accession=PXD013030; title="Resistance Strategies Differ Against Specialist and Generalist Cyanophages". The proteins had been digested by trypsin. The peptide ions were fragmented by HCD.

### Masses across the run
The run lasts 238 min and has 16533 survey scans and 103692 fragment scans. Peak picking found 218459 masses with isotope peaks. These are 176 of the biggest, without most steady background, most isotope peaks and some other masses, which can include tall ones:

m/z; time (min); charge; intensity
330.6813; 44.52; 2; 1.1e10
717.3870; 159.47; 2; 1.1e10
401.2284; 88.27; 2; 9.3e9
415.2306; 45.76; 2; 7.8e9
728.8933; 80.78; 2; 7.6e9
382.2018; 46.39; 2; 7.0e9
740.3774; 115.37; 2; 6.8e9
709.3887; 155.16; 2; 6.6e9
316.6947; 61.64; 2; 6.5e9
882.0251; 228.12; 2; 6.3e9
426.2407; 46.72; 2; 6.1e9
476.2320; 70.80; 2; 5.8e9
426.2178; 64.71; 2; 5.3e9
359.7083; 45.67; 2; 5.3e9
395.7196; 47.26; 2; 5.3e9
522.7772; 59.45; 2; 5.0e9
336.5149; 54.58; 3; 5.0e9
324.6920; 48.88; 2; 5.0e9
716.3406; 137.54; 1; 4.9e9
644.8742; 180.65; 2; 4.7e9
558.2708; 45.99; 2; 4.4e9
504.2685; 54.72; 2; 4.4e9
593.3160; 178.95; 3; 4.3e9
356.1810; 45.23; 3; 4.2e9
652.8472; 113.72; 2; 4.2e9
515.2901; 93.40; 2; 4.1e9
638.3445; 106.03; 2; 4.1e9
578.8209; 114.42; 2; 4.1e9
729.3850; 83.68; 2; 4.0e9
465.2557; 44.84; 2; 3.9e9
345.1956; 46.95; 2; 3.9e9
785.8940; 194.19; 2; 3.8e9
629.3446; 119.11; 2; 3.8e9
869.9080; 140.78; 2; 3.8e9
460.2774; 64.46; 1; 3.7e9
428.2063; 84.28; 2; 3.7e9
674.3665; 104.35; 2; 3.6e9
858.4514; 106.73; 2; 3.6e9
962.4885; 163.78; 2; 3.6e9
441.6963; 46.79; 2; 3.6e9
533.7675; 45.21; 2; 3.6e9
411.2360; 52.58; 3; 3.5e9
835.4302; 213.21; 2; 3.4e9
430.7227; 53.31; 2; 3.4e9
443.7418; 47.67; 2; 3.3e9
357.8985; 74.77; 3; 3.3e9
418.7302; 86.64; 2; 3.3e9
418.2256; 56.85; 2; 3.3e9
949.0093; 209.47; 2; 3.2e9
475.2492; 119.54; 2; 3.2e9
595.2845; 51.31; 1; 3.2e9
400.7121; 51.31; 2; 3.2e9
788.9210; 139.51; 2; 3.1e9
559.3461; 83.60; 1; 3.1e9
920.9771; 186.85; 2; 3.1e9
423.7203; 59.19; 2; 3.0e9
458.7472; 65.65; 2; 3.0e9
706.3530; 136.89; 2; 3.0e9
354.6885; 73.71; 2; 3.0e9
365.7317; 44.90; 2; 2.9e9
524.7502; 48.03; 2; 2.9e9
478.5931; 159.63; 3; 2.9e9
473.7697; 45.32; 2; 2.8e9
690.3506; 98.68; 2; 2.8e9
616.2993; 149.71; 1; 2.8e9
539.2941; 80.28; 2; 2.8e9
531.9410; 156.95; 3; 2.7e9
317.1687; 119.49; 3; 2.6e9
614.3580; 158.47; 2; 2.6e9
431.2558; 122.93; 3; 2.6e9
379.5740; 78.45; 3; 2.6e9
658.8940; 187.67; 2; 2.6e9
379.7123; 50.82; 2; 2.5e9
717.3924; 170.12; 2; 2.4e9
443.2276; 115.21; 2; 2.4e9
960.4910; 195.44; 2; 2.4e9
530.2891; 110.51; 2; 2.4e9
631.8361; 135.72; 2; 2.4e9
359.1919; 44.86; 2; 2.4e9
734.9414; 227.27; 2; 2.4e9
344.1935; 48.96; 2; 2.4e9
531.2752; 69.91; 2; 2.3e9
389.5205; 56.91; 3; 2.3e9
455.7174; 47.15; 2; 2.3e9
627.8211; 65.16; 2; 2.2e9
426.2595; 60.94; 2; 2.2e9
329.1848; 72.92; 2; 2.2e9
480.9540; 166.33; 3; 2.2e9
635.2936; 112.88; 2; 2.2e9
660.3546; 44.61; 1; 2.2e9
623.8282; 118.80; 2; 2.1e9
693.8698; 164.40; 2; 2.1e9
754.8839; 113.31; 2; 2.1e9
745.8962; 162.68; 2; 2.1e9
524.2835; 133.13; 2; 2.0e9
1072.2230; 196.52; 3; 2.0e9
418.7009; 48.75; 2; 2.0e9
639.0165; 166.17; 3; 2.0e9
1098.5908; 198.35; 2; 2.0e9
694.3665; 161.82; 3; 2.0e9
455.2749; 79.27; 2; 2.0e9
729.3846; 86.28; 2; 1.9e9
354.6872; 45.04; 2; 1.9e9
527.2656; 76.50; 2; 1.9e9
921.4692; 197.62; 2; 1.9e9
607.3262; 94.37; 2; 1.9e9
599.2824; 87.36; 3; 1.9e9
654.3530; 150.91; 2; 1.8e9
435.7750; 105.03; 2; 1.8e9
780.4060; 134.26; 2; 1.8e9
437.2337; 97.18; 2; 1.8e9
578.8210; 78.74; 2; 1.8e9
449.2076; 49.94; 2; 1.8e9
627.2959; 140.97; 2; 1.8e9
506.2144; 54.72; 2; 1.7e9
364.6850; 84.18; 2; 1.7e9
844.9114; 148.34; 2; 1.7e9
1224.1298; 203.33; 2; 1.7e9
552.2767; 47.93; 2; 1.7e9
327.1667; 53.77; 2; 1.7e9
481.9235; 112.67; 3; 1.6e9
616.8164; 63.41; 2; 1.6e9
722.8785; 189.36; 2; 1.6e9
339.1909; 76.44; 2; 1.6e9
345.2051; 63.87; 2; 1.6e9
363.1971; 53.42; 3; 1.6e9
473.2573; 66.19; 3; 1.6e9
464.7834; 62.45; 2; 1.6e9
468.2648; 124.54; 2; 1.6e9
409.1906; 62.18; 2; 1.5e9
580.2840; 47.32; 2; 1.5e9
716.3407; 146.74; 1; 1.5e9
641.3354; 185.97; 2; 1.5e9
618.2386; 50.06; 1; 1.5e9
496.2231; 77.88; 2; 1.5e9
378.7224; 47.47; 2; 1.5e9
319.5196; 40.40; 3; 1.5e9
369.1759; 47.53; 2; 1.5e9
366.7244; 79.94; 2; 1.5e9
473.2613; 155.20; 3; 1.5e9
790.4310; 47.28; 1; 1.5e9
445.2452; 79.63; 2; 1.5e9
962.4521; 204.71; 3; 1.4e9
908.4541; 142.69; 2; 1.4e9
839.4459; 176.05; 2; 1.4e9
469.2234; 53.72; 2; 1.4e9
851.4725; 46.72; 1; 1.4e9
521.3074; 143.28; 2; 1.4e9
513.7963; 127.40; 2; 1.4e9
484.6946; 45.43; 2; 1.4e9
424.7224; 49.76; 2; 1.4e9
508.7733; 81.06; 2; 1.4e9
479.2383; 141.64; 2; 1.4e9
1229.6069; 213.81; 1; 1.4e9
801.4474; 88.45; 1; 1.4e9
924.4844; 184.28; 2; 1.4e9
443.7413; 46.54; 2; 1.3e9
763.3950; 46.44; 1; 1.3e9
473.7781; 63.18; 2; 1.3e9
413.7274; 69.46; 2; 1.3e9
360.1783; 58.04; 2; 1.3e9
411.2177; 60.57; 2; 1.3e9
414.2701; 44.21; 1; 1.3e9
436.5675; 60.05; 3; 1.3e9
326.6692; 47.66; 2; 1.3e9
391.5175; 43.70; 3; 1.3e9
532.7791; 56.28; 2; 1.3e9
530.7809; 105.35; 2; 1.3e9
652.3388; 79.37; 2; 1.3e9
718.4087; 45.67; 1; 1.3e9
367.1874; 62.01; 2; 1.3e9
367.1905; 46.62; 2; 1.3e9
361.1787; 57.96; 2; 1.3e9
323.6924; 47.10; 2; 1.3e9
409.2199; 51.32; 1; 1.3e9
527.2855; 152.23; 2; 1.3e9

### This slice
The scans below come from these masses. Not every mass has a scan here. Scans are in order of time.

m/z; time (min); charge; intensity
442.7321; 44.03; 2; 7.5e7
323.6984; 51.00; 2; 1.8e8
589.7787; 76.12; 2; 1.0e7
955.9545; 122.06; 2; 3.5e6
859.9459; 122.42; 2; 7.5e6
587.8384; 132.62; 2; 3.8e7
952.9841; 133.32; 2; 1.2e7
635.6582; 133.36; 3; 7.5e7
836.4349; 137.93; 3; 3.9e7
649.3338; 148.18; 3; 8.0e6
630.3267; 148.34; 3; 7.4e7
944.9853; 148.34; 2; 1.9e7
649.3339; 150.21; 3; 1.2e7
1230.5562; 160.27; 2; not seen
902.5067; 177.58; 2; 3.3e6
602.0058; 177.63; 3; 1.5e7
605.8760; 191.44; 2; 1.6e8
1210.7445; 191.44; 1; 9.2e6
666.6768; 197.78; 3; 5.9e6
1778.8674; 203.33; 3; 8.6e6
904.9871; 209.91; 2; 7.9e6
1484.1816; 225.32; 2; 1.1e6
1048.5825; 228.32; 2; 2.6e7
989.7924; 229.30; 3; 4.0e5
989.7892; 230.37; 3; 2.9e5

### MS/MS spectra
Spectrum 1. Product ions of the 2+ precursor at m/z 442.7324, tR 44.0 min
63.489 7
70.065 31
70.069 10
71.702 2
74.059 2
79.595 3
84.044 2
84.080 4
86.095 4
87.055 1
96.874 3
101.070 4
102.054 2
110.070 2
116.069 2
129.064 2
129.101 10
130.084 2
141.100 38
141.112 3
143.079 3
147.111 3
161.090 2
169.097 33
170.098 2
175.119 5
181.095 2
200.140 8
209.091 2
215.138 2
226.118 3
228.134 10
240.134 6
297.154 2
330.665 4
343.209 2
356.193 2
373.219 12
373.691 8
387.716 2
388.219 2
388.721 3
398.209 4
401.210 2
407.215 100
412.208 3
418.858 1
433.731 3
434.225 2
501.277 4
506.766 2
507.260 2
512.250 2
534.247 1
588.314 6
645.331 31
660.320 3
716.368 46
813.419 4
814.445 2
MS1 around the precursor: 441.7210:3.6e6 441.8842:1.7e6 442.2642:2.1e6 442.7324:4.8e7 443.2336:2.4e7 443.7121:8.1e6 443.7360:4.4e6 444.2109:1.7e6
Best candidate: APAGSQPTR [very high, 99%]
What each peak is:
- immonium P, 70.07
- immonium T, 74.06
- immonium Q-NH3, 84.04
- immonium Q, 101.07
- internal AG, 129.06
- a_2, 141.10
- b_2, 169.10
- y_1, 175.12
- internal QP, 226.12
- b_3, 240.13
- b_4, 297.15
- y_3-NH3, 356.19
- y_3, 373.22
- y_8-H2O(2+), 398.21
- y_8(2+), 407.22
- precursor-H2O(2+), 433.73
- y_4, 501.28
- b_6, 512.25
- y_5, 588.31
- y_6, 645.33
- y_7, 716.37
- y_8, 813.42

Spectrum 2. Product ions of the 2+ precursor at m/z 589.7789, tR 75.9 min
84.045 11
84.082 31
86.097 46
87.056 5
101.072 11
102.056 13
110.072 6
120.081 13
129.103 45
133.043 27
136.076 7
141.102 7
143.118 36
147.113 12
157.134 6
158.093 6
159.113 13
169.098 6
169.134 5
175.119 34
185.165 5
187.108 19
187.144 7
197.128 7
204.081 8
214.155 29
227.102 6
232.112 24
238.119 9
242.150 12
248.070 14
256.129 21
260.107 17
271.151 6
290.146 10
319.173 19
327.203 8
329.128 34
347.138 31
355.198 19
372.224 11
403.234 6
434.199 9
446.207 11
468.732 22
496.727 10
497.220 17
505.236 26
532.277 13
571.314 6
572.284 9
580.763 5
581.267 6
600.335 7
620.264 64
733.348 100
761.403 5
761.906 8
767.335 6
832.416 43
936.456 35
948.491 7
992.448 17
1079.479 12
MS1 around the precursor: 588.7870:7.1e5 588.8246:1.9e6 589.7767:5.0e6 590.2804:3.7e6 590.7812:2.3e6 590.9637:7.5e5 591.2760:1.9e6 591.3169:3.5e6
Best candidate: VSC[Carbamidomethyl]VIDADSGR [very high, 99%]
What each peak is:
- immonium L/I, 86.10
- immonium C(cam), 133.04
- y_1-NH3, 158.09
- a_2, 159.11
- b_2-H2O, 169.10
- y_1, 175.12
- b_2, 187.11
- internal C[Carbamidomethyl]V-CO, 232.11
- internal SC[Carbamidomethyl], 248.07
- internal C[Carbamidomethyl]V, 260.11
- y_3, 319.17
- b_3-H2O, 329.13
- b_3, 347.14
- y_4, 434.20
- b_4, 446.21
- y_9(2+), 496.73
- y_5, 505.24
- precursor-NH3(2+), 581.27
- y_6, 620.26
- y_7, 733.35
- y_8, 832.42
- y_9, 992.45
- y_10, 1079.48

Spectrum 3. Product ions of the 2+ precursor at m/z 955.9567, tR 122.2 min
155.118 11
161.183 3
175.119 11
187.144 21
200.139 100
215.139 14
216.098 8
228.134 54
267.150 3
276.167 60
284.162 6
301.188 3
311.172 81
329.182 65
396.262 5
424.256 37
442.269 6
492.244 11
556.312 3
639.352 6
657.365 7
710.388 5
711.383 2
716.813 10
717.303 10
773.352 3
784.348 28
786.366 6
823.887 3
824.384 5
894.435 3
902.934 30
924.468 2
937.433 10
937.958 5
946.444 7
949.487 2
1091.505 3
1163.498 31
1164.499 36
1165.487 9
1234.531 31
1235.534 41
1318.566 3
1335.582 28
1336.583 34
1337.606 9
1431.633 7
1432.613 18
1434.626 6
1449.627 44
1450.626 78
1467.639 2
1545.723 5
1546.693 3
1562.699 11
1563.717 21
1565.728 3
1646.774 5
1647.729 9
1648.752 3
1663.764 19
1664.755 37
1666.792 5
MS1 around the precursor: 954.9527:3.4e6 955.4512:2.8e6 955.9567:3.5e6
Best candidate: no confident match

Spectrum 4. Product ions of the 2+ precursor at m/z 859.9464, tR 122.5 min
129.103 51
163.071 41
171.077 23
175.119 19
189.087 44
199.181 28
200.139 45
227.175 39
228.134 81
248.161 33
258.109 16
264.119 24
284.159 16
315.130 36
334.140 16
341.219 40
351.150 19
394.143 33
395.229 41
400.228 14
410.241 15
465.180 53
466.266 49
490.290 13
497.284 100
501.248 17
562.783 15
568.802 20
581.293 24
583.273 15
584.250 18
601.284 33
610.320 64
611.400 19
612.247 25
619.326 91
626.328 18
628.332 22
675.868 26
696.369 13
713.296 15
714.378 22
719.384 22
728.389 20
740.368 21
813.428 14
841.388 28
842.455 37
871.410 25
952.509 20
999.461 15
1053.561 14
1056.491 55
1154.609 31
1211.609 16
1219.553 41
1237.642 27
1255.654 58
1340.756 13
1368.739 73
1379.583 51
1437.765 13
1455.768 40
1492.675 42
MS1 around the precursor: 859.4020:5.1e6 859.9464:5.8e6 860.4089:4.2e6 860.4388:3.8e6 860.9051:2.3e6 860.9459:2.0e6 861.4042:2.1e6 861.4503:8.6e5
Best candidate: LLVERPEDTTTLSTSG [very high, 99%]
What each peak is:
- y_2, 163.07
- a_2, 199.18
- b_2, 227.18
- y_3, 264.12
- y_4, 351.15
- b_10-H2O(2+), 568.80
- b_11-H2O(2+), 619.33
- b_11(2+), 628.33
- b_12-H2O(2+), 675.87
- b_13-H2O(2+), 719.38
- b_13(2+), 728.39
- b_15-H2O(2+), 813.43
- b_8, 952.51
- b_9, 1053.56
- b_10, 1154.61
- b_11-H2O, 1237.64
- b_11, 1255.65
- b_12, 1368.74
- b_13-H2O, 1437.77
- b_13, 1455.77

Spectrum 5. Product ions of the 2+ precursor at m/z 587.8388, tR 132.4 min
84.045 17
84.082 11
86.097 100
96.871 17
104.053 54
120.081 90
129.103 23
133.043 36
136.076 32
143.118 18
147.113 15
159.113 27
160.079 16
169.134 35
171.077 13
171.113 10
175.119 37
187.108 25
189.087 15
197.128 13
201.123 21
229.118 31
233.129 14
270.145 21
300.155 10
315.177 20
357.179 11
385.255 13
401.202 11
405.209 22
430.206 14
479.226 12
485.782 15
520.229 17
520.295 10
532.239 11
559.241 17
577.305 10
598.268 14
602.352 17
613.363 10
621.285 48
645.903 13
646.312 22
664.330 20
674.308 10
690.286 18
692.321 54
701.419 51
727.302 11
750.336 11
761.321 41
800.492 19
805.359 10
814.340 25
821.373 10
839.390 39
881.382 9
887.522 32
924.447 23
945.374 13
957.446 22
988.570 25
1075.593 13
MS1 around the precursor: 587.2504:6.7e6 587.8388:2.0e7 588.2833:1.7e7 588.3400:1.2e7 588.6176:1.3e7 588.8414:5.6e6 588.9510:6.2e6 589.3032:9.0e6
Best candidate: VSTSVVNEVLK [very high, 99%]
What each peak is:
- immonium E-H2O, 84.05
- immonium K-NH3, 84.08
- immonium L/I, 86.10
- y_1-H2O, 129.10
- y_1, 147.11
- a_2, 159.11
- b_2, 187.11
- b_3-H2O, 270.15
- b_4-H2O, 357.18
- y_9-H2O(2+), 485.78
- y_5, 602.35
- y_6, 701.42
- y_7, 800.49
- y_8, 887.52
- y_9, 988.57
- y_10, 1075.59

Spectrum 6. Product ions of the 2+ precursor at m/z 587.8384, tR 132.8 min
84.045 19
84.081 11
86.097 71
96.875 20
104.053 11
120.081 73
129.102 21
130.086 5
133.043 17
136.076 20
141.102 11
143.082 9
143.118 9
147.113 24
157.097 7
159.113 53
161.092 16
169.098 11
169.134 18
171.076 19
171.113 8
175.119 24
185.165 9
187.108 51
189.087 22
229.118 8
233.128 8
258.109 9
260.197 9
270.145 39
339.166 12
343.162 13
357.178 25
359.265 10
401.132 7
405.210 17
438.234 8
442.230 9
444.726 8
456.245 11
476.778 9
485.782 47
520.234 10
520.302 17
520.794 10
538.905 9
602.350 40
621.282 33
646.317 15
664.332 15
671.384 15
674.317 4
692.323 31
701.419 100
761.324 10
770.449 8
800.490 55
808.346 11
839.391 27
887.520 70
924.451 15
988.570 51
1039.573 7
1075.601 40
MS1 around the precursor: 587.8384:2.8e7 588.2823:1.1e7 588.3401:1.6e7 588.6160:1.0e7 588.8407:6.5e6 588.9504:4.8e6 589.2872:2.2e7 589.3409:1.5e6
Same precursor as scan 5 and at about the same time. Shared peaks include that scan's b_2, y_1, y_5, y_6, y_7, y_8, y_9 and y_10.
Best candidate: VSTSVVNEVLK [very high, 99%]
What each peak is:
- immonium E-H2O, 84.05
- immonium K-NH3, 84.08
- immonium L/I, 86.10
- y_1-H2O, 129.10
- y_1-NH3, 130.09
- y_1, 147.11
- a_2, 159.11
- internal ST-CO, 161.09
- b_2-H2O, 169.10
- internal ST-H2O, 171.08
- b_2, 187.11
- internal ST, 189.09
- internal EV, 229.12
- y_2, 260.20
- b_3-H2O, 270.15
- internal VNE, 343.16
- b_4-H2O, 357.18
- y_3, 359.27
- internal VVNE, 442.23
- b_5-H2O, 456.25
- y_9-H2O(2+), 485.78
- y_5, 602.35
- y_6, 701.42
- y_7, 800.49
- y_8, 887.52
- y_9, 988.57
- y_10, 1075.60

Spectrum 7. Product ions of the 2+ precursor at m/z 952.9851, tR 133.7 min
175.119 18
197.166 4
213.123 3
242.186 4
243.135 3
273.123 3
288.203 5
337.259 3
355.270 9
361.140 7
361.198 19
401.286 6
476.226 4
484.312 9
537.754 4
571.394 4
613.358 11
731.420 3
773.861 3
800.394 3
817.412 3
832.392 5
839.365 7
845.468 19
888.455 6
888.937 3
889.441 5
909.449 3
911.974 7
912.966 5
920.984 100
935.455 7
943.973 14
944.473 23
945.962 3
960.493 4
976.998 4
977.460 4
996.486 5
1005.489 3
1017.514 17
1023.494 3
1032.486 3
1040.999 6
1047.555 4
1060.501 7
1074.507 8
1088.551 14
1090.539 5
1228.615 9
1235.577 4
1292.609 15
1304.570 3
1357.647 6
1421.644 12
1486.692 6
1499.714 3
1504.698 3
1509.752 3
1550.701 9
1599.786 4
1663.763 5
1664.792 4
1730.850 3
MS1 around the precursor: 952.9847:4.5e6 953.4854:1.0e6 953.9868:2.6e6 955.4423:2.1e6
Best candidate: KLLEEGM[Oxidation]AGDNC[Carbamidomethyl]GLLLR [very high, 99%]
What each peak is:
- y_1, 175.12
- b_2, 242.19
- internal LE, 243.14
- y_2, 288.20
- b_3-H2O, 337.26
- b_3, 355.27
- y_3, 401.29
- b_4, 484.31
- y_5, 571.39
- b_5, 613.36
- y_6, 731.42
- b_7-NH3, 800.39
- b_7, 817.41
- y_15(2+), 832.39
- y_7, 845.47
- b_8, 888.46
- y_16(2+), 888.94
- y_16(2+) iso1, 889.44
- precursor-CH4SO(2+), 920.98
- precursor-H2O(2+), 943.97
- precursor-NH3(2+), 944.47
- y_8, 960.49
- y_9, 1017.51
- b_10, 1060.50
- y_10, 1088.55
- y_12-CH4SO, 1228.62
- y_11, 1235.58
- y_12, 1292.61
- y_13-CH4SO, 1357.65
- y_13, 1421.64
- y_14-CH4SO, 1486.69
- y_14, 1550.70
- y_15-CH4SO, 1599.79
- y_15, 1663.76
- b_16, 1730.85

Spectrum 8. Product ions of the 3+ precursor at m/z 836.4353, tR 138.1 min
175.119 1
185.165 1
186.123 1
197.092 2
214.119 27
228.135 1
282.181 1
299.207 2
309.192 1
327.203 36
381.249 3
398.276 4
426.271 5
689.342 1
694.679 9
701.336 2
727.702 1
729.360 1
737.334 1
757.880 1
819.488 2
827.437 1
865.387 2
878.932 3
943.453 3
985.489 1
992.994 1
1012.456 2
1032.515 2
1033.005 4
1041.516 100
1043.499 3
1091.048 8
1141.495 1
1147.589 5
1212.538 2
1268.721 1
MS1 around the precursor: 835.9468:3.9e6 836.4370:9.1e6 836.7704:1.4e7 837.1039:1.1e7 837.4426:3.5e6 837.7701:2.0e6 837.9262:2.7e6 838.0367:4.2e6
Best candidate: VNLVPVENQLSSGQPVEEEQRR [high, 90%]
What each peak is:
- y_1, 175.12
- a_2, 186.12
- b_2-NH3, 197.09
- b_2, 214.12
- internal NL, 228.14
- a_3, 299.21
- b_3-H2O, 309.19
- b_3, 327.20
- a_4, 398.28
- b_4, 426.27
- y_12(2+), 701.34
- y_19(3+), 727.70
- y_13(2+), 757.88
- y_15(2+), 878.93
- y_16(2+), 943.45
- y_17(2+), 992.99
- y_18-H2O(2+), 1032.52
- y_18-NH3(2+), 1033.01
- y_18(2+), 1041.52
- y_19(2+), 1091.05
- y_20(2+), 1147.59

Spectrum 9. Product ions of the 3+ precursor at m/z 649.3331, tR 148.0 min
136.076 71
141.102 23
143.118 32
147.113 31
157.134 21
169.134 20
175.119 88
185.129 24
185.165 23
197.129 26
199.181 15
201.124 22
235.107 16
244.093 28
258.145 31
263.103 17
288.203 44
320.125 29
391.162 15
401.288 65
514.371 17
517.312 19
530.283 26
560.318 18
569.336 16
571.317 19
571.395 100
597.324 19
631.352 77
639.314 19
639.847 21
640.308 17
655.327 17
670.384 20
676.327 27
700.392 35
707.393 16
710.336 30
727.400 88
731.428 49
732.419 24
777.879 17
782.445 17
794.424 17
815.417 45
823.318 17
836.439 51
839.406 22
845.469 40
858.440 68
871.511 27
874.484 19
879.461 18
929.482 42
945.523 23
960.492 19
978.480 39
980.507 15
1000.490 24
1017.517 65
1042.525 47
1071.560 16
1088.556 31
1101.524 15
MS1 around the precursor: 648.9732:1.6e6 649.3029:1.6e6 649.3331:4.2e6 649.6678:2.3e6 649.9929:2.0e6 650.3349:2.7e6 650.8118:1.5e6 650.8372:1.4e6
Best candidate: [Carbamidomethyl]-KLLEEGMAGDNC[Carbamidomethyl]GLLLR [low, 40%] or K[Carbamidomethyl]LLEEGMAGDNC[Carbamidomethyl]GLLLR [very low, 25%] or something unlisted [very low, 35%]
Positional isomers that this scan does not fully resolve.
What each peak is under the best match:
- b_2-H2O(2+), 141.10
- y_1, 175.12
- internal AGD, 244.09
- y_2, 288.20
- y_3, 401.29
- y_4, 514.37
- y_5, 571.40
- b_5, 670.38
- b_6, 727.40
- y_6, 731.43
- y_7, 845.47
- b_7, 858.44
- b_8, 929.48
- y_8, 960.49
- y_9-NH3, 1000.49
- y_9, 1017.52
- y_10, 1088.56
- b_10, 1101.52

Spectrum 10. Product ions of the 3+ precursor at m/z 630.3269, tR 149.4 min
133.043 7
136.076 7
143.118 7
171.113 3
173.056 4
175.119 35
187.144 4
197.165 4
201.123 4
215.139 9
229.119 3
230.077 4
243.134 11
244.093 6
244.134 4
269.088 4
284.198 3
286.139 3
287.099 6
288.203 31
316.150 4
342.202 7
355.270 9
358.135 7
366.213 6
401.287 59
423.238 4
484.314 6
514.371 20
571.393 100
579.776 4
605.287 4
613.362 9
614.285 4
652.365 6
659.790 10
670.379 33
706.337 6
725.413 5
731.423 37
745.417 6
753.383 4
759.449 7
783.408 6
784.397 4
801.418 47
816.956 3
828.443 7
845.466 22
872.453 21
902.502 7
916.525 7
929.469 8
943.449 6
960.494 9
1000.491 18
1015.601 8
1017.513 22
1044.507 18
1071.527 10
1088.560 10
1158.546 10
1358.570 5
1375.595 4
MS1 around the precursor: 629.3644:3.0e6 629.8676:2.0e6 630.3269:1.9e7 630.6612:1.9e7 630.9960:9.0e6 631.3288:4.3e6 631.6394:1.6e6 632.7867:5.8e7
Compared with scan 7, the neutral mass is about 16.00 Da lighter. Recurring here: that scan's y_2, y_3, y_5, y_6, y_7, y_8, y_9 and y_10. Shifted by that mass: scan 7's b_7 to 801.42, b_8 to 872.45, b_10 to 1044.51.
Best candidate: KLLEEGMAGDNC[Carbamidomethyl]GLLLR [very high, 99%]
What each peak is:
- immonium C(cam), 133.04
- internal GL-CO, 143.12
- internal GL, 171.11
- internal GD, 173.06
- y_1, 175.12
- internal LE-CO, 215.14
- internal DN, 230.08
- internal LE, 243.13
- internal AGD, 244.09
- internal GLL, 284.20
- internal GDN, 287.10
- y_2, 288.20
- b_3, 355.27
- internal AGDN, 358.14
- y_6(2+), 366.21
- y_3, 401.29
- y_7(2+), 423.24
- b_4, 484.31
- y_4, 514.37
- y_5, 571.39
- b_11(2+), 579.78
- b_5, 613.36
- b_6-H2O, 652.37
- b_12(2+), 659.79
- b_6, 670.38
- y_6, 731.42
- b_7-H2O, 783.41
- b_7-NH3, 784.40
- b_7, 801.42
- y_7-NH3, 828.44
- y_7, 845.47
- b_8, 872.45
- b_9, 929.47
- y_8, 960.49
- y_9-NH3, 1000.49
- y_9, 1017.51
- b_10, 1044.51
- y_10-NH3, 1071.53
- y_10, 1088.56
- b_11, 1158.55
- b_13-NH3, 1358.57
- b_13, 1375.60

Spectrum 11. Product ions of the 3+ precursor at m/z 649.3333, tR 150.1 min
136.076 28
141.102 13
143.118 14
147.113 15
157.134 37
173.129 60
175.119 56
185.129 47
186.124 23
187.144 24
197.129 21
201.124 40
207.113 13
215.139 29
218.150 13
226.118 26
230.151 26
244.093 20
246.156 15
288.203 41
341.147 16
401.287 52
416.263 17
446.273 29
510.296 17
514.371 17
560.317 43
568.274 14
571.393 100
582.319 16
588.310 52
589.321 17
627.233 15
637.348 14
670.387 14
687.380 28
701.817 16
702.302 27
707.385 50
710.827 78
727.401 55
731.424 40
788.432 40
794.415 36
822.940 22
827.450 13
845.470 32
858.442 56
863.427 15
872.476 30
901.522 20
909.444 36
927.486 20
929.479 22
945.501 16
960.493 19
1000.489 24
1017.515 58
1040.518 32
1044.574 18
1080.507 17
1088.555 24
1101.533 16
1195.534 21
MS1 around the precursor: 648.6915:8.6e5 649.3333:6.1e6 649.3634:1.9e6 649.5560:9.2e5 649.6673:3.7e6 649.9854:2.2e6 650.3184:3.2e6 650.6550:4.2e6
Best candidate: [Carbamidomethyl]-KLLEEGMAGDNC[Carbamidomethyl]GLLLR [low, 40%] or K[Carbamidomethyl]LLEEGMAGDNC[Carbamidomethyl]GLLLR [very low, 30%] or something unlisted [very low, 30%]
Positional isomers that this scan does not fully resolve.
What each peak is under the best match:
- b_2-H2O(2+), 141.10
- y_1, 175.12
- b_1, 186.12
- internal AGD, 244.09
- y_2, 288.20
- y_3, 401.29
- y_4, 514.37
- y_5, 571.39
- b_6, 727.40
- y_6, 731.42
- y_7, 845.47
- b_7, 858.44
- b_8, 929.48
- y_8, 960.49
- y_9-NH3, 1000.49
- y_9, 1017.52
- y_10, 1088.56
- b_10, 1101.53

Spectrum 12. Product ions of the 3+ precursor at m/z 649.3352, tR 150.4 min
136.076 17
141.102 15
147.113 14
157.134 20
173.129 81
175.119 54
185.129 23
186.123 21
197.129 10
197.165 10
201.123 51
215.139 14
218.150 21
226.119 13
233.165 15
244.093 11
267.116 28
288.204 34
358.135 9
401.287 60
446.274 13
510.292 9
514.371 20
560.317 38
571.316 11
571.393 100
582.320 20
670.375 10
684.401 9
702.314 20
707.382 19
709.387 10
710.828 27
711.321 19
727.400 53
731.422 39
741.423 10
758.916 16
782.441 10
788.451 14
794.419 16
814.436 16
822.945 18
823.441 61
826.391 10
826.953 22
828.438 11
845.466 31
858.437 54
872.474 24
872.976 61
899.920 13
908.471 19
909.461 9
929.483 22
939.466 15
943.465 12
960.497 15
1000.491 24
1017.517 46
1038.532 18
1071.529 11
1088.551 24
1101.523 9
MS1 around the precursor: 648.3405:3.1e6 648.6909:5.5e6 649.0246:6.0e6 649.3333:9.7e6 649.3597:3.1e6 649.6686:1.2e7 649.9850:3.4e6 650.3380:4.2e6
Compared with scan 10, the neutral mass is about 57.02 Da heavier. Recurring here: scan 10's y_3, y_4, y_5, y_6, y_7, y_8, y_9 and y_10. Shifted by that mass: scan 10's b_5 to 670.38, b_6 to 727.40, b_7 to 858.44, b_8 to 929.48, b_10 to 1101.52.
Best candidate: [Carbamidomethyl]-KLLEEGMAGDNC[Carbamidomethyl]GLLLR [low, 55%] or K[Carbamidomethyl]LLEEGMAGDNC[Carbamidomethyl]GLLLR [very low, 15%] or something unlisted [very low, 30%]
Positional isomers that this scan does not fully resolve.
What each peak is under the best match:
- b_2-H2O(2+), 141.10
- y_1, 175.12
- b_1, 186.12
- internal AGD, 244.09
- y_2, 288.20
- internal AGDN, 358.14
- y_3, 401.29
- y_4, 514.37
- y_5, 571.39
- b_5, 670.38
- b_6-H2O, 709.39
- b_6, 727.40
- y_6, 731.42
- y_7-NH3, 828.44
- y_7, 845.47
- b_7, 858.44
- b_8, 929.48
- y_8-NH3, 943.47
- y_8, 960.50
- y_9-NH3, 1000.49
- y_9, 1017.52
- y_10-NH3, 1071.53
- y_10, 1088.55
- b_10, 1101.52

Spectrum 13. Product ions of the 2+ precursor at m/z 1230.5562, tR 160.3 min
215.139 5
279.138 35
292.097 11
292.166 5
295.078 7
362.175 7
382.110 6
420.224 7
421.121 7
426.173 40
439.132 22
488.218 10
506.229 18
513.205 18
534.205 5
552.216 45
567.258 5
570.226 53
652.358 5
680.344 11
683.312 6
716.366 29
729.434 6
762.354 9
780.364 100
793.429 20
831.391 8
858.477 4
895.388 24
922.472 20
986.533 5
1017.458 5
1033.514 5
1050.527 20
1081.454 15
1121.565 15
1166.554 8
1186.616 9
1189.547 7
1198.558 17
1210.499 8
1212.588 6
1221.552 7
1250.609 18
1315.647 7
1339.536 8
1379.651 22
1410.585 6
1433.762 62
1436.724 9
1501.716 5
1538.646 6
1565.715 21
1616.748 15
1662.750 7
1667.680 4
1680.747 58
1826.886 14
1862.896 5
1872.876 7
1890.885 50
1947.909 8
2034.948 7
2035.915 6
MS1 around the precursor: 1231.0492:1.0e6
Best candidate: YKQM[Oxidation]LLEQAEEGEDPIGSM[Dioxidation]MI [low, 45%] or YKQM[Oxidation]LLEQAEEGEDPIGSMM[Dioxidation]I [low, 45%]
Positional isomers that this scan does not fully resolve.
What each peak is under the best match:
- b_2, 292.17
- internal M[Dioxidation]M, 295.08
- internal SM[Dioxidation]M, 382.11
- b_3, 420.22
- y_3, 426.17
- internal GSM[Dioxidation]M, 439.13
- y_4, 513.21
- y_5-H2O, 552.22
- b_4, 567.26
- y_5, 570.23
- b_5, 680.34
- y_6, 683.31
- b_6-CH4SO, 729.43
- y_7-H2O, 762.35
- y_7, 780.36
- b_6, 793.43
- b_7-CH4SO, 858.48
- y_8, 895.39
- b_7, 922.47
- b_8-CH4SO, 986.53
- b_8, 1050.53
- y_10, 1081.45
- b_9, 1121.57
- b_10-CH4SO, 1186.62
- precursor-CH4SO(2+), 1198.56
- y_11, 1210.50
- precursor-H2O(2+), 1221.55
- b_10, 1250.61
- b_11-CH4SO, 1315.65
- y_12, 1339.54
- b_11, 1379.65
- y_13, 1410.59
- b_13-CH4SO, 1501.72
- y_14, 1538.65
- b_13, 1565.72
- b_14-CH4SO, 1616.75
- y_15, 1667.68
- b_14, 1680.75
- b_16-CH4SO, 1826.89
- a_16, 1862.90
- b_16-H2O, 1872.88
- b_16, 1890.89
- b_17, 1947.91
- b_18, 2034.95

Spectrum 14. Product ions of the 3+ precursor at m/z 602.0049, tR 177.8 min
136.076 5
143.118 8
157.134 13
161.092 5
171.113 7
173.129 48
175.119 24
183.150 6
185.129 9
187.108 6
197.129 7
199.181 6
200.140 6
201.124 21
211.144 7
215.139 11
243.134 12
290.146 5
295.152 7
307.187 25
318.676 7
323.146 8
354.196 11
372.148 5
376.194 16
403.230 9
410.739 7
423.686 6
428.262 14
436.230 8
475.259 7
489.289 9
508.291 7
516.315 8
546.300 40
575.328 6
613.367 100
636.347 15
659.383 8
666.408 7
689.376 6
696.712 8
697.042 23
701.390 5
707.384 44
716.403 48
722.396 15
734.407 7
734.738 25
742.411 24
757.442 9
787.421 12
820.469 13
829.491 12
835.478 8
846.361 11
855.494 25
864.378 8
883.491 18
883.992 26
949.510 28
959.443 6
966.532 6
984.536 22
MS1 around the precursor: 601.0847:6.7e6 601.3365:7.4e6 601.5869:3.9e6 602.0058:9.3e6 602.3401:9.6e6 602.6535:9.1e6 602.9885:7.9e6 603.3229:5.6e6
Best candidate: VHTVAQALELEPLLDR [very high, 99%]
What each peak is:
- internal VA-CO, 143.12
- internal AL-CO, 157.13
- internal VA, 171.11
- internal TV-CO, 173.13
- y_1, 175.12
- internal PL-CO, 183.15
- internal AL, 185.13
- internal TV, 201.12
- internal PL, 211.14
- internal LE-CO, 215.14
- internal LE, 243.13
- y_2, 290.15
- y_5(2+), 307.19
- b_6(2+), 318.68
- b_7(2+), 354.20
- y_3, 403.23
- b_8(2+), 410.74
- b_9(2+), 475.26
- b_5, 508.29
- y_4, 516.32
- y_5, 613.37
- b_6, 636.35
- b_7-H2O, 689.38
- b_13(2+), 701.39
- b_7, 707.38
- y_6, 742.41
- b_8, 820.47
- y_7, 855.49
- b_9, 949.51
- y_8-H2O, 966.53
- y_8, 984.54
Probable co-eluting peptide: SVM[Oxidation]TEAGTALLGIGIGSGR, 3+, precursor 602.65. Ions: b_2 187.11, y_4 376.19, y_6 546.30, y_7 659.38, y_8 716.40, y_9 829.49, b_9 864.38

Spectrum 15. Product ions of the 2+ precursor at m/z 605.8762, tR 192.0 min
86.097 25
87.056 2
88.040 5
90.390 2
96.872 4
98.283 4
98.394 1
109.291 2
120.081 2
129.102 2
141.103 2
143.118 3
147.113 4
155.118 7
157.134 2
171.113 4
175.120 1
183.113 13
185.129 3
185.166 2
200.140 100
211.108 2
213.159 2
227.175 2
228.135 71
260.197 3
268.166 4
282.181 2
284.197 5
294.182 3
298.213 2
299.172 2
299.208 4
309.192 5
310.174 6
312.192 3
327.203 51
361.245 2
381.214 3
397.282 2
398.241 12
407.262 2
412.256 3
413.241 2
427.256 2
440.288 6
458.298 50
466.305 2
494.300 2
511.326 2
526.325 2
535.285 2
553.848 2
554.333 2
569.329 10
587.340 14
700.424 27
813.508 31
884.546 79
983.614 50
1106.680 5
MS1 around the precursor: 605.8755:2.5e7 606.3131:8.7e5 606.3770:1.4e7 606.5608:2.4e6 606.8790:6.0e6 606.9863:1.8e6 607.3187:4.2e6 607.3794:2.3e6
Best candidate: NLVALLEPTLK [very high, 99%]
What each peak is:
- immonium L/I, 86.10
- a_1, 87.06
- y_1-H2O, 129.10
- internal VA-CO, 143.12
- y_1, 147.11
- internal AL-CO, 157.13
- internal VA, 171.11
- internal AL, 185.13
- internal LV-CO, 185.17
- a_2, 200.14
- b_2-NH3, 211.11
- internal LV, 213.16
- internal LL, 227.18
- b_2, 228.14
- y_2, 260.20
- internal LVA, 284.20
- internal PTL-H2O, 294.18
- internal ALL, 298.21
- a_3, 299.21
- b_3-H2O, 309.19
- b_3-NH3, 310.17
- internal PTL, 312.19
- b_3, 327.20
- y_3, 361.25
- b_4-NH3, 381.21
- internal LVAL, 397.28
- b_4, 398.24
- y_7(2+), 407.26
- internal ALLE, 427.26
- y_4-H2O, 440.29
- y_4, 458.30
- b_5-NH3, 494.30
- b_5, 511.33
- y_5-H2O, 569.33
- y_5, 587.34
- y_6, 700.42
- y_7, 813.51
- y_8, 884.55
- y_9, 983.61

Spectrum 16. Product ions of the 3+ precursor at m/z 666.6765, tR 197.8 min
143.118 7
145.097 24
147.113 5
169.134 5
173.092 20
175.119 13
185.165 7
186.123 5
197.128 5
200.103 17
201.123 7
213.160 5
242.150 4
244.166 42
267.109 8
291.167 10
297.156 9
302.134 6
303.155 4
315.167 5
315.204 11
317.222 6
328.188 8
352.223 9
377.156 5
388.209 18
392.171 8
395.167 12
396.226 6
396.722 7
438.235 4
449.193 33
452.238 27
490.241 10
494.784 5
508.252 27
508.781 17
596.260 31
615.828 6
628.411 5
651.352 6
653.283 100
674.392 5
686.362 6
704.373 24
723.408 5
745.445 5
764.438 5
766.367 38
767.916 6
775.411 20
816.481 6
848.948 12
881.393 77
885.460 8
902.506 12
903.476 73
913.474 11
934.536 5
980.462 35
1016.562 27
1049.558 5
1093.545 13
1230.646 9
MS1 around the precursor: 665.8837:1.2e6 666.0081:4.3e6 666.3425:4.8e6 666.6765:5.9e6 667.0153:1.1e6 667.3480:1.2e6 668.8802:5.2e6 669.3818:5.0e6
Best candidate: EHQLPVAQLVDLGFGGC[Carbamidomethyl]R selected as M+2 [very high, 99%]
What each peak is:
- internal PV-CO, 169.13
- y_1, 175.12
- internal LV-CO, 185.17
- internal PV, 197.13
- internal AQ, 200.10
- internal LV, 213.16
- internal QL, 242.15
- b_2, 267.11
- b_5(2+), 303.16
- internal LVD, 328.19
- b_3-H2O, 377.16
- b_7(2+), 388.21
- y_3, 392.17
- b_3, 395.17
- internal PVAQ, 396.23
- y_4, 449.19
- b_8(2+), 452.24
- b_4-H2O, 490.24
- b_4, 508.25
- b_9(2+), 508.78
- y_5, 596.26
- b_11(2+), 615.83
- y_6, 653.28
- b_6-H2O, 686.36
- b_6, 704.37
- y_7, 766.37
- b_7, 775.41
- y_8, 881.39
- b_8-H2O, 885.46
- b_8, 903.48
- y_9, 980.46
- b_9, 1016.56
- y_10, 1093.55
- b_11, 1230.65

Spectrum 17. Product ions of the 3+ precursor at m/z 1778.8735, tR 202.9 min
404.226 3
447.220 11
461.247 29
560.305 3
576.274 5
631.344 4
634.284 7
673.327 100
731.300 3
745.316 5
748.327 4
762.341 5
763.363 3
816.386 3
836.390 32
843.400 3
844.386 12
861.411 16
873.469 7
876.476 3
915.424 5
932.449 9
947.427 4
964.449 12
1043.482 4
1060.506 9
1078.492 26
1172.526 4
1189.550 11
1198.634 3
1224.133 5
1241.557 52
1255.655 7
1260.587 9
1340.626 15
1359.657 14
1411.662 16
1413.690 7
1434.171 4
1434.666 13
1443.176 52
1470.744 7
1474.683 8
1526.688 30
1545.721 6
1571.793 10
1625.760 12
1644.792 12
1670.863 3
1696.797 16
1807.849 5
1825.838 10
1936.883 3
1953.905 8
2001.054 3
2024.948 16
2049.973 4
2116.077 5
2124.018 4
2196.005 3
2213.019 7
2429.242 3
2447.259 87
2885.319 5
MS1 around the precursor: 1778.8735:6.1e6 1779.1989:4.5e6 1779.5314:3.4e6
Best candidate: unidentified

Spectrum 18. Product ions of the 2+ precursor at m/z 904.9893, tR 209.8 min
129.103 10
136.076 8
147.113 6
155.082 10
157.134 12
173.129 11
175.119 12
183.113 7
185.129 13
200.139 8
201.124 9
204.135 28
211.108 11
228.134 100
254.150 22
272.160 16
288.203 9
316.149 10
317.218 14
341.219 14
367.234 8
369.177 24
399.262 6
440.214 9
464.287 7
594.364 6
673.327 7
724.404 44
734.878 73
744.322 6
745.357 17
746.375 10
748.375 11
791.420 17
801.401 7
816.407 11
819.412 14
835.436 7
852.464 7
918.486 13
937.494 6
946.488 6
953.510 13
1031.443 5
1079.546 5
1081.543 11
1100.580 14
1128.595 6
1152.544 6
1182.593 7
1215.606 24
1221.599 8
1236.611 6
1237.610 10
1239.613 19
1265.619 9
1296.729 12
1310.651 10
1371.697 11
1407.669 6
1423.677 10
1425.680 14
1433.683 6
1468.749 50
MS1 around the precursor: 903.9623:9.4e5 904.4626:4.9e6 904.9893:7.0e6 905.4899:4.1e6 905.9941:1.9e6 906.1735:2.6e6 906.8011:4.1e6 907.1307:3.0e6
Best candidate: LNLPGVDFTQPYFIGK [high, 90%]
What each peak is:
- y_1-H2O, 129.10
- immonium Y, 136.08
- y_1, 147.11
- internal PG, 155.08
- a_2, 200.14
- y_2, 204.14
- b_2-NH3, 211.11
- b_2, 228.13
- internal PGV, 254.15
- y_3, 317.22
- b_3, 341.22
- internal LPGV, 367.23
- internal PGVD, 369.18
- y_4, 464.29
- b_6, 594.36
- y_6, 724.40
- y_13(2+), 734.88
- y_14(2+), 791.42
- y_7-NH3, 835.44
- y_7, 852.46
- y_8, 953.51
- y_9, 1100.58
- y_10, 1215.61
- y_12, 1371.70
- y_13, 1468.75

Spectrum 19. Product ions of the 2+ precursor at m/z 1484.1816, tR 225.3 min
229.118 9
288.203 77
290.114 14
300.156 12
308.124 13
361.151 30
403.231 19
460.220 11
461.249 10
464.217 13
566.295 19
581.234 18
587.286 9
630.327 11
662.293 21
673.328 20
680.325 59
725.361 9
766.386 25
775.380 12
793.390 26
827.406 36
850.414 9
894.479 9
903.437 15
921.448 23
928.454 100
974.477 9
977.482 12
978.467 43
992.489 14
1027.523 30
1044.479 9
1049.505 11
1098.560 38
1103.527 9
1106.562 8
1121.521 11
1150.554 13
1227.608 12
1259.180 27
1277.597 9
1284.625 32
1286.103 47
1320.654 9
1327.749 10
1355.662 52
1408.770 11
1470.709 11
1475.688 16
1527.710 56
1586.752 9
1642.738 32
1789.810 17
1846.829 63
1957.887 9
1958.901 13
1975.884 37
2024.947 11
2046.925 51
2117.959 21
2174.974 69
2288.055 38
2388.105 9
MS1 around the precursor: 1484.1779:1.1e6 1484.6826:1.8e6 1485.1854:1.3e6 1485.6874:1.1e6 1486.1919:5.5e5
Best candidate: GYSAW[Oxidation]VLGAAEGFDGDAGEAVTFNYDLR [moderate, 75%] or something unlisted [very low, 25%]
What each peak is:
- internal DL, 229.12
- y_2, 288.20
- b_3-H2O, 290.11
- internal EAV, 300.16
- b_3, 308.12
- b_4-H2O, 361.15
- y_3, 403.23
- internal SAW[Oxidation]V, 460.22
- y_4, 566.30
- b_5, 581.23
- b_6-H2O, 662.29
- b_7-H2O, 775.38
- b_7, 793.39
- y_6, 827.41
- b_8, 850.41
- b_9-H2O, 903.44
- b_9, 921.45
- y_7, 928.45
- b_10-H2O, 974.48
- b_10, 992.49
- y_8, 1027.52
- y_9, 1098.56
- b_11-H2O, 1103.53
- b_11, 1121.52
- y_10, 1227.61
- y_11, 1284.63
- y_24-H2O(2+), 1286.10
- y_12, 1355.66
- y_14, 1527.71
- y_15, 1642.74
- y_16, 1789.81
- y_17, 1846.83
- y_18, 1975.88
- y_19, 2046.93
- y_20, 2117.96
- y_21, 2174.97

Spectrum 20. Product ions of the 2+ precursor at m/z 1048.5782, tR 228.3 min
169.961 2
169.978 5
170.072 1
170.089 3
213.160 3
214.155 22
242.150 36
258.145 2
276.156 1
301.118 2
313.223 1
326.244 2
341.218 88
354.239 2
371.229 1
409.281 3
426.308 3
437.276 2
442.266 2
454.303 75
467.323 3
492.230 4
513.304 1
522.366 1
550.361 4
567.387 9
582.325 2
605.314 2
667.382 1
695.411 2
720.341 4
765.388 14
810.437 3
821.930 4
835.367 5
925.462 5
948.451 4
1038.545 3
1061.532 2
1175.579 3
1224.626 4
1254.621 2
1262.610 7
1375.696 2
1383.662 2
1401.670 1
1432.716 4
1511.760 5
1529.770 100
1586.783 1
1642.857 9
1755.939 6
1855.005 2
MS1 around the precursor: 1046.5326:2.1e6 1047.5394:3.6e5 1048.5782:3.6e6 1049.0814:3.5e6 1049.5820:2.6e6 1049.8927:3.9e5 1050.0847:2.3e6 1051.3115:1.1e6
Best candidate: unidentified

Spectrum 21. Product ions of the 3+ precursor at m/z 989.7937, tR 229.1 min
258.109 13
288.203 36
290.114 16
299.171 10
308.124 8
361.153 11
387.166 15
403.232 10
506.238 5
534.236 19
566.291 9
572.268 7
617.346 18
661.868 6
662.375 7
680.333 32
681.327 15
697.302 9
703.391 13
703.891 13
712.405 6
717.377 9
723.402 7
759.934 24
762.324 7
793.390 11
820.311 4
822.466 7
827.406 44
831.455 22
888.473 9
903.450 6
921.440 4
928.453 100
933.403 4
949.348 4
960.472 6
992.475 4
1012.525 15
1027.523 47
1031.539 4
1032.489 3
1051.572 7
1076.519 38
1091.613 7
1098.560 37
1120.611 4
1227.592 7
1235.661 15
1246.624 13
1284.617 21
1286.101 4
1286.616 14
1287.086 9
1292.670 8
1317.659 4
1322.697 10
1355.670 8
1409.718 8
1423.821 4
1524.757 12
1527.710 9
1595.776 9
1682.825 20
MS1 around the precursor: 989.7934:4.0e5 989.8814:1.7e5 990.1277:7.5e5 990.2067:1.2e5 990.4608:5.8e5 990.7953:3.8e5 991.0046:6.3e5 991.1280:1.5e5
Best candidate: GYSAW[Oxidation]VLGAAEGFDGDAGEAVTFNYDLR [low, 40%] or something unlisted [low, 60%]
What each peak is:
- internal AEG, 258.11
- y_2, 288.20
- b_3-H2O, 290.11
- b_3, 308.12
- b_4-H2O, 361.15
- y_3, 403.23
- y_4, 566.29
- y_5, 680.33
- b_7, 793.39
- y_6, 827.41
- b_9-H2O, 903.45
- b_9, 921.44
- y_7, 928.45
- b_10, 992.48
- y_8, 1027.52
- y_9, 1098.56
- y_10, 1227.59
- y_11, 1284.62
- y_24-H2O(2+), 1286.10
- y_12, 1355.67
- y_14, 1527.71

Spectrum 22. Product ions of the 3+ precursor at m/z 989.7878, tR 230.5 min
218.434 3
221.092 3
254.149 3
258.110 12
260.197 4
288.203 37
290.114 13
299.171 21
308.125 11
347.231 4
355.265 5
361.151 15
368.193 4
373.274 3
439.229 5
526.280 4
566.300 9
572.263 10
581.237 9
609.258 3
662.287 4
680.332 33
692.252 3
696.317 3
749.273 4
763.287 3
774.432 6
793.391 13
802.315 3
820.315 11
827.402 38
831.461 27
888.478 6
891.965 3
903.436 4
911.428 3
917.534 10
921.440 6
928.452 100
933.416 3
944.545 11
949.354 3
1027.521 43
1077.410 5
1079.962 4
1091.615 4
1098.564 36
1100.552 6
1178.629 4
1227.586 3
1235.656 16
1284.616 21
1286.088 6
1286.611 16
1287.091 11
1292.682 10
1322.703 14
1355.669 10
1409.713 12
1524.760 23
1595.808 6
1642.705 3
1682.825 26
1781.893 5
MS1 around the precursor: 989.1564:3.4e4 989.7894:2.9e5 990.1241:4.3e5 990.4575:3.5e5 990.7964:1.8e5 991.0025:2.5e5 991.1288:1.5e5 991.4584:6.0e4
Best candidate: GYSAW[Oxidation]VLGAAEGFDGDAGEAVTFNYDLR [moderate, 75%] or something unlisted [very low, 25%]
What each peak is:
- b_2, 221.09
- internal AEG, 258.11
- y_2, 288.20
- b_3-H2O, 290.11
- b_3, 308.13
- b_4-H2O, 361.15
- y_4, 566.30
- b_5, 581.24
- b_6-H2O, 662.29
- y_5, 680.33
- b_7, 793.39
- y_6, 827.40
- b_9-H2O, 903.44
- y_7-NH3, 911.43
- b_9, 921.44
- y_7, 928.45
- y_8, 1027.52
- y_9, 1098.56
- y_10, 1227.59
- y_11, 1284.62
- y_24-H2O(2+), 1286.09
- y_12, 1355.67
- y_15, 1642.71

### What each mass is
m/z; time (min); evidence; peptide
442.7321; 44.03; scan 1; APAGSQPTR
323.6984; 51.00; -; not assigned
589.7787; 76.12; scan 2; VSC[Carbamidomethyl]VIDADSGR
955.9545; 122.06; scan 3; not assigned
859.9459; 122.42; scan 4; LLVERPEDTTTLSTSG
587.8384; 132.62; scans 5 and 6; VSTSVVNEVLK
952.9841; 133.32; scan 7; KLLEEGM[Oxidation]AGDNC[Carbamidomethyl]GLLLR
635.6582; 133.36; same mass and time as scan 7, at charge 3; KLLEEGM[Oxidation]AGDNC[Carbamidomethyl]GLLLR
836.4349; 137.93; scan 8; VNLVPVENQLSSGQPVEEEQRR
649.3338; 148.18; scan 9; [Carbamidomethyl]-KLLEEGMAGDNC[Carbamidomethyl]GLLLR (only a guess)
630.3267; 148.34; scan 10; KLLEEGMAGDNC[Carbamidomethyl]GLLLR
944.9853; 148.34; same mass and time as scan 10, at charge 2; KLLEEGMAGDNC[Carbamidomethyl]GLLLR
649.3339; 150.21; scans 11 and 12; [Carbamidomethyl]-KLLEEGMAGDNC[Carbamidomethyl]GLLLR (uncertain)
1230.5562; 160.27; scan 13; YKQM[Oxidation]LLEQAEEGEDPIGSM[Dioxidation]MI (site uncertain)
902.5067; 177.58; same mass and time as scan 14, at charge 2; VHTVAQALELEPLLDR
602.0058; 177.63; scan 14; VHTVAQALELEPLLDR
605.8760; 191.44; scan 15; NLVALLEPTLK
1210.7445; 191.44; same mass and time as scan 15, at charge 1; NLVALLEPTLK
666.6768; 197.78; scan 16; EHQLPVAQLVDLGFGGC[Carbamidomethyl]R selected as M+2
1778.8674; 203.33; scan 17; not assigned
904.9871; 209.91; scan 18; LNLPGVDFTQPYFIGK
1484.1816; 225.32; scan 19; GYSAW[Oxidation]VLGAAEGFDGDAGEAVTFNYDLR (uncertain)
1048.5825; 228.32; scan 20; not assigned
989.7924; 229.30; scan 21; GYSAW[Oxidation]VLGAAEGFDGDAGEAVTFNYDLR (only a guess)
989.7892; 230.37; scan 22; GYSAW[Oxidation]VLGAAEGFDGDAGEAVTFNYDLR (uncertain)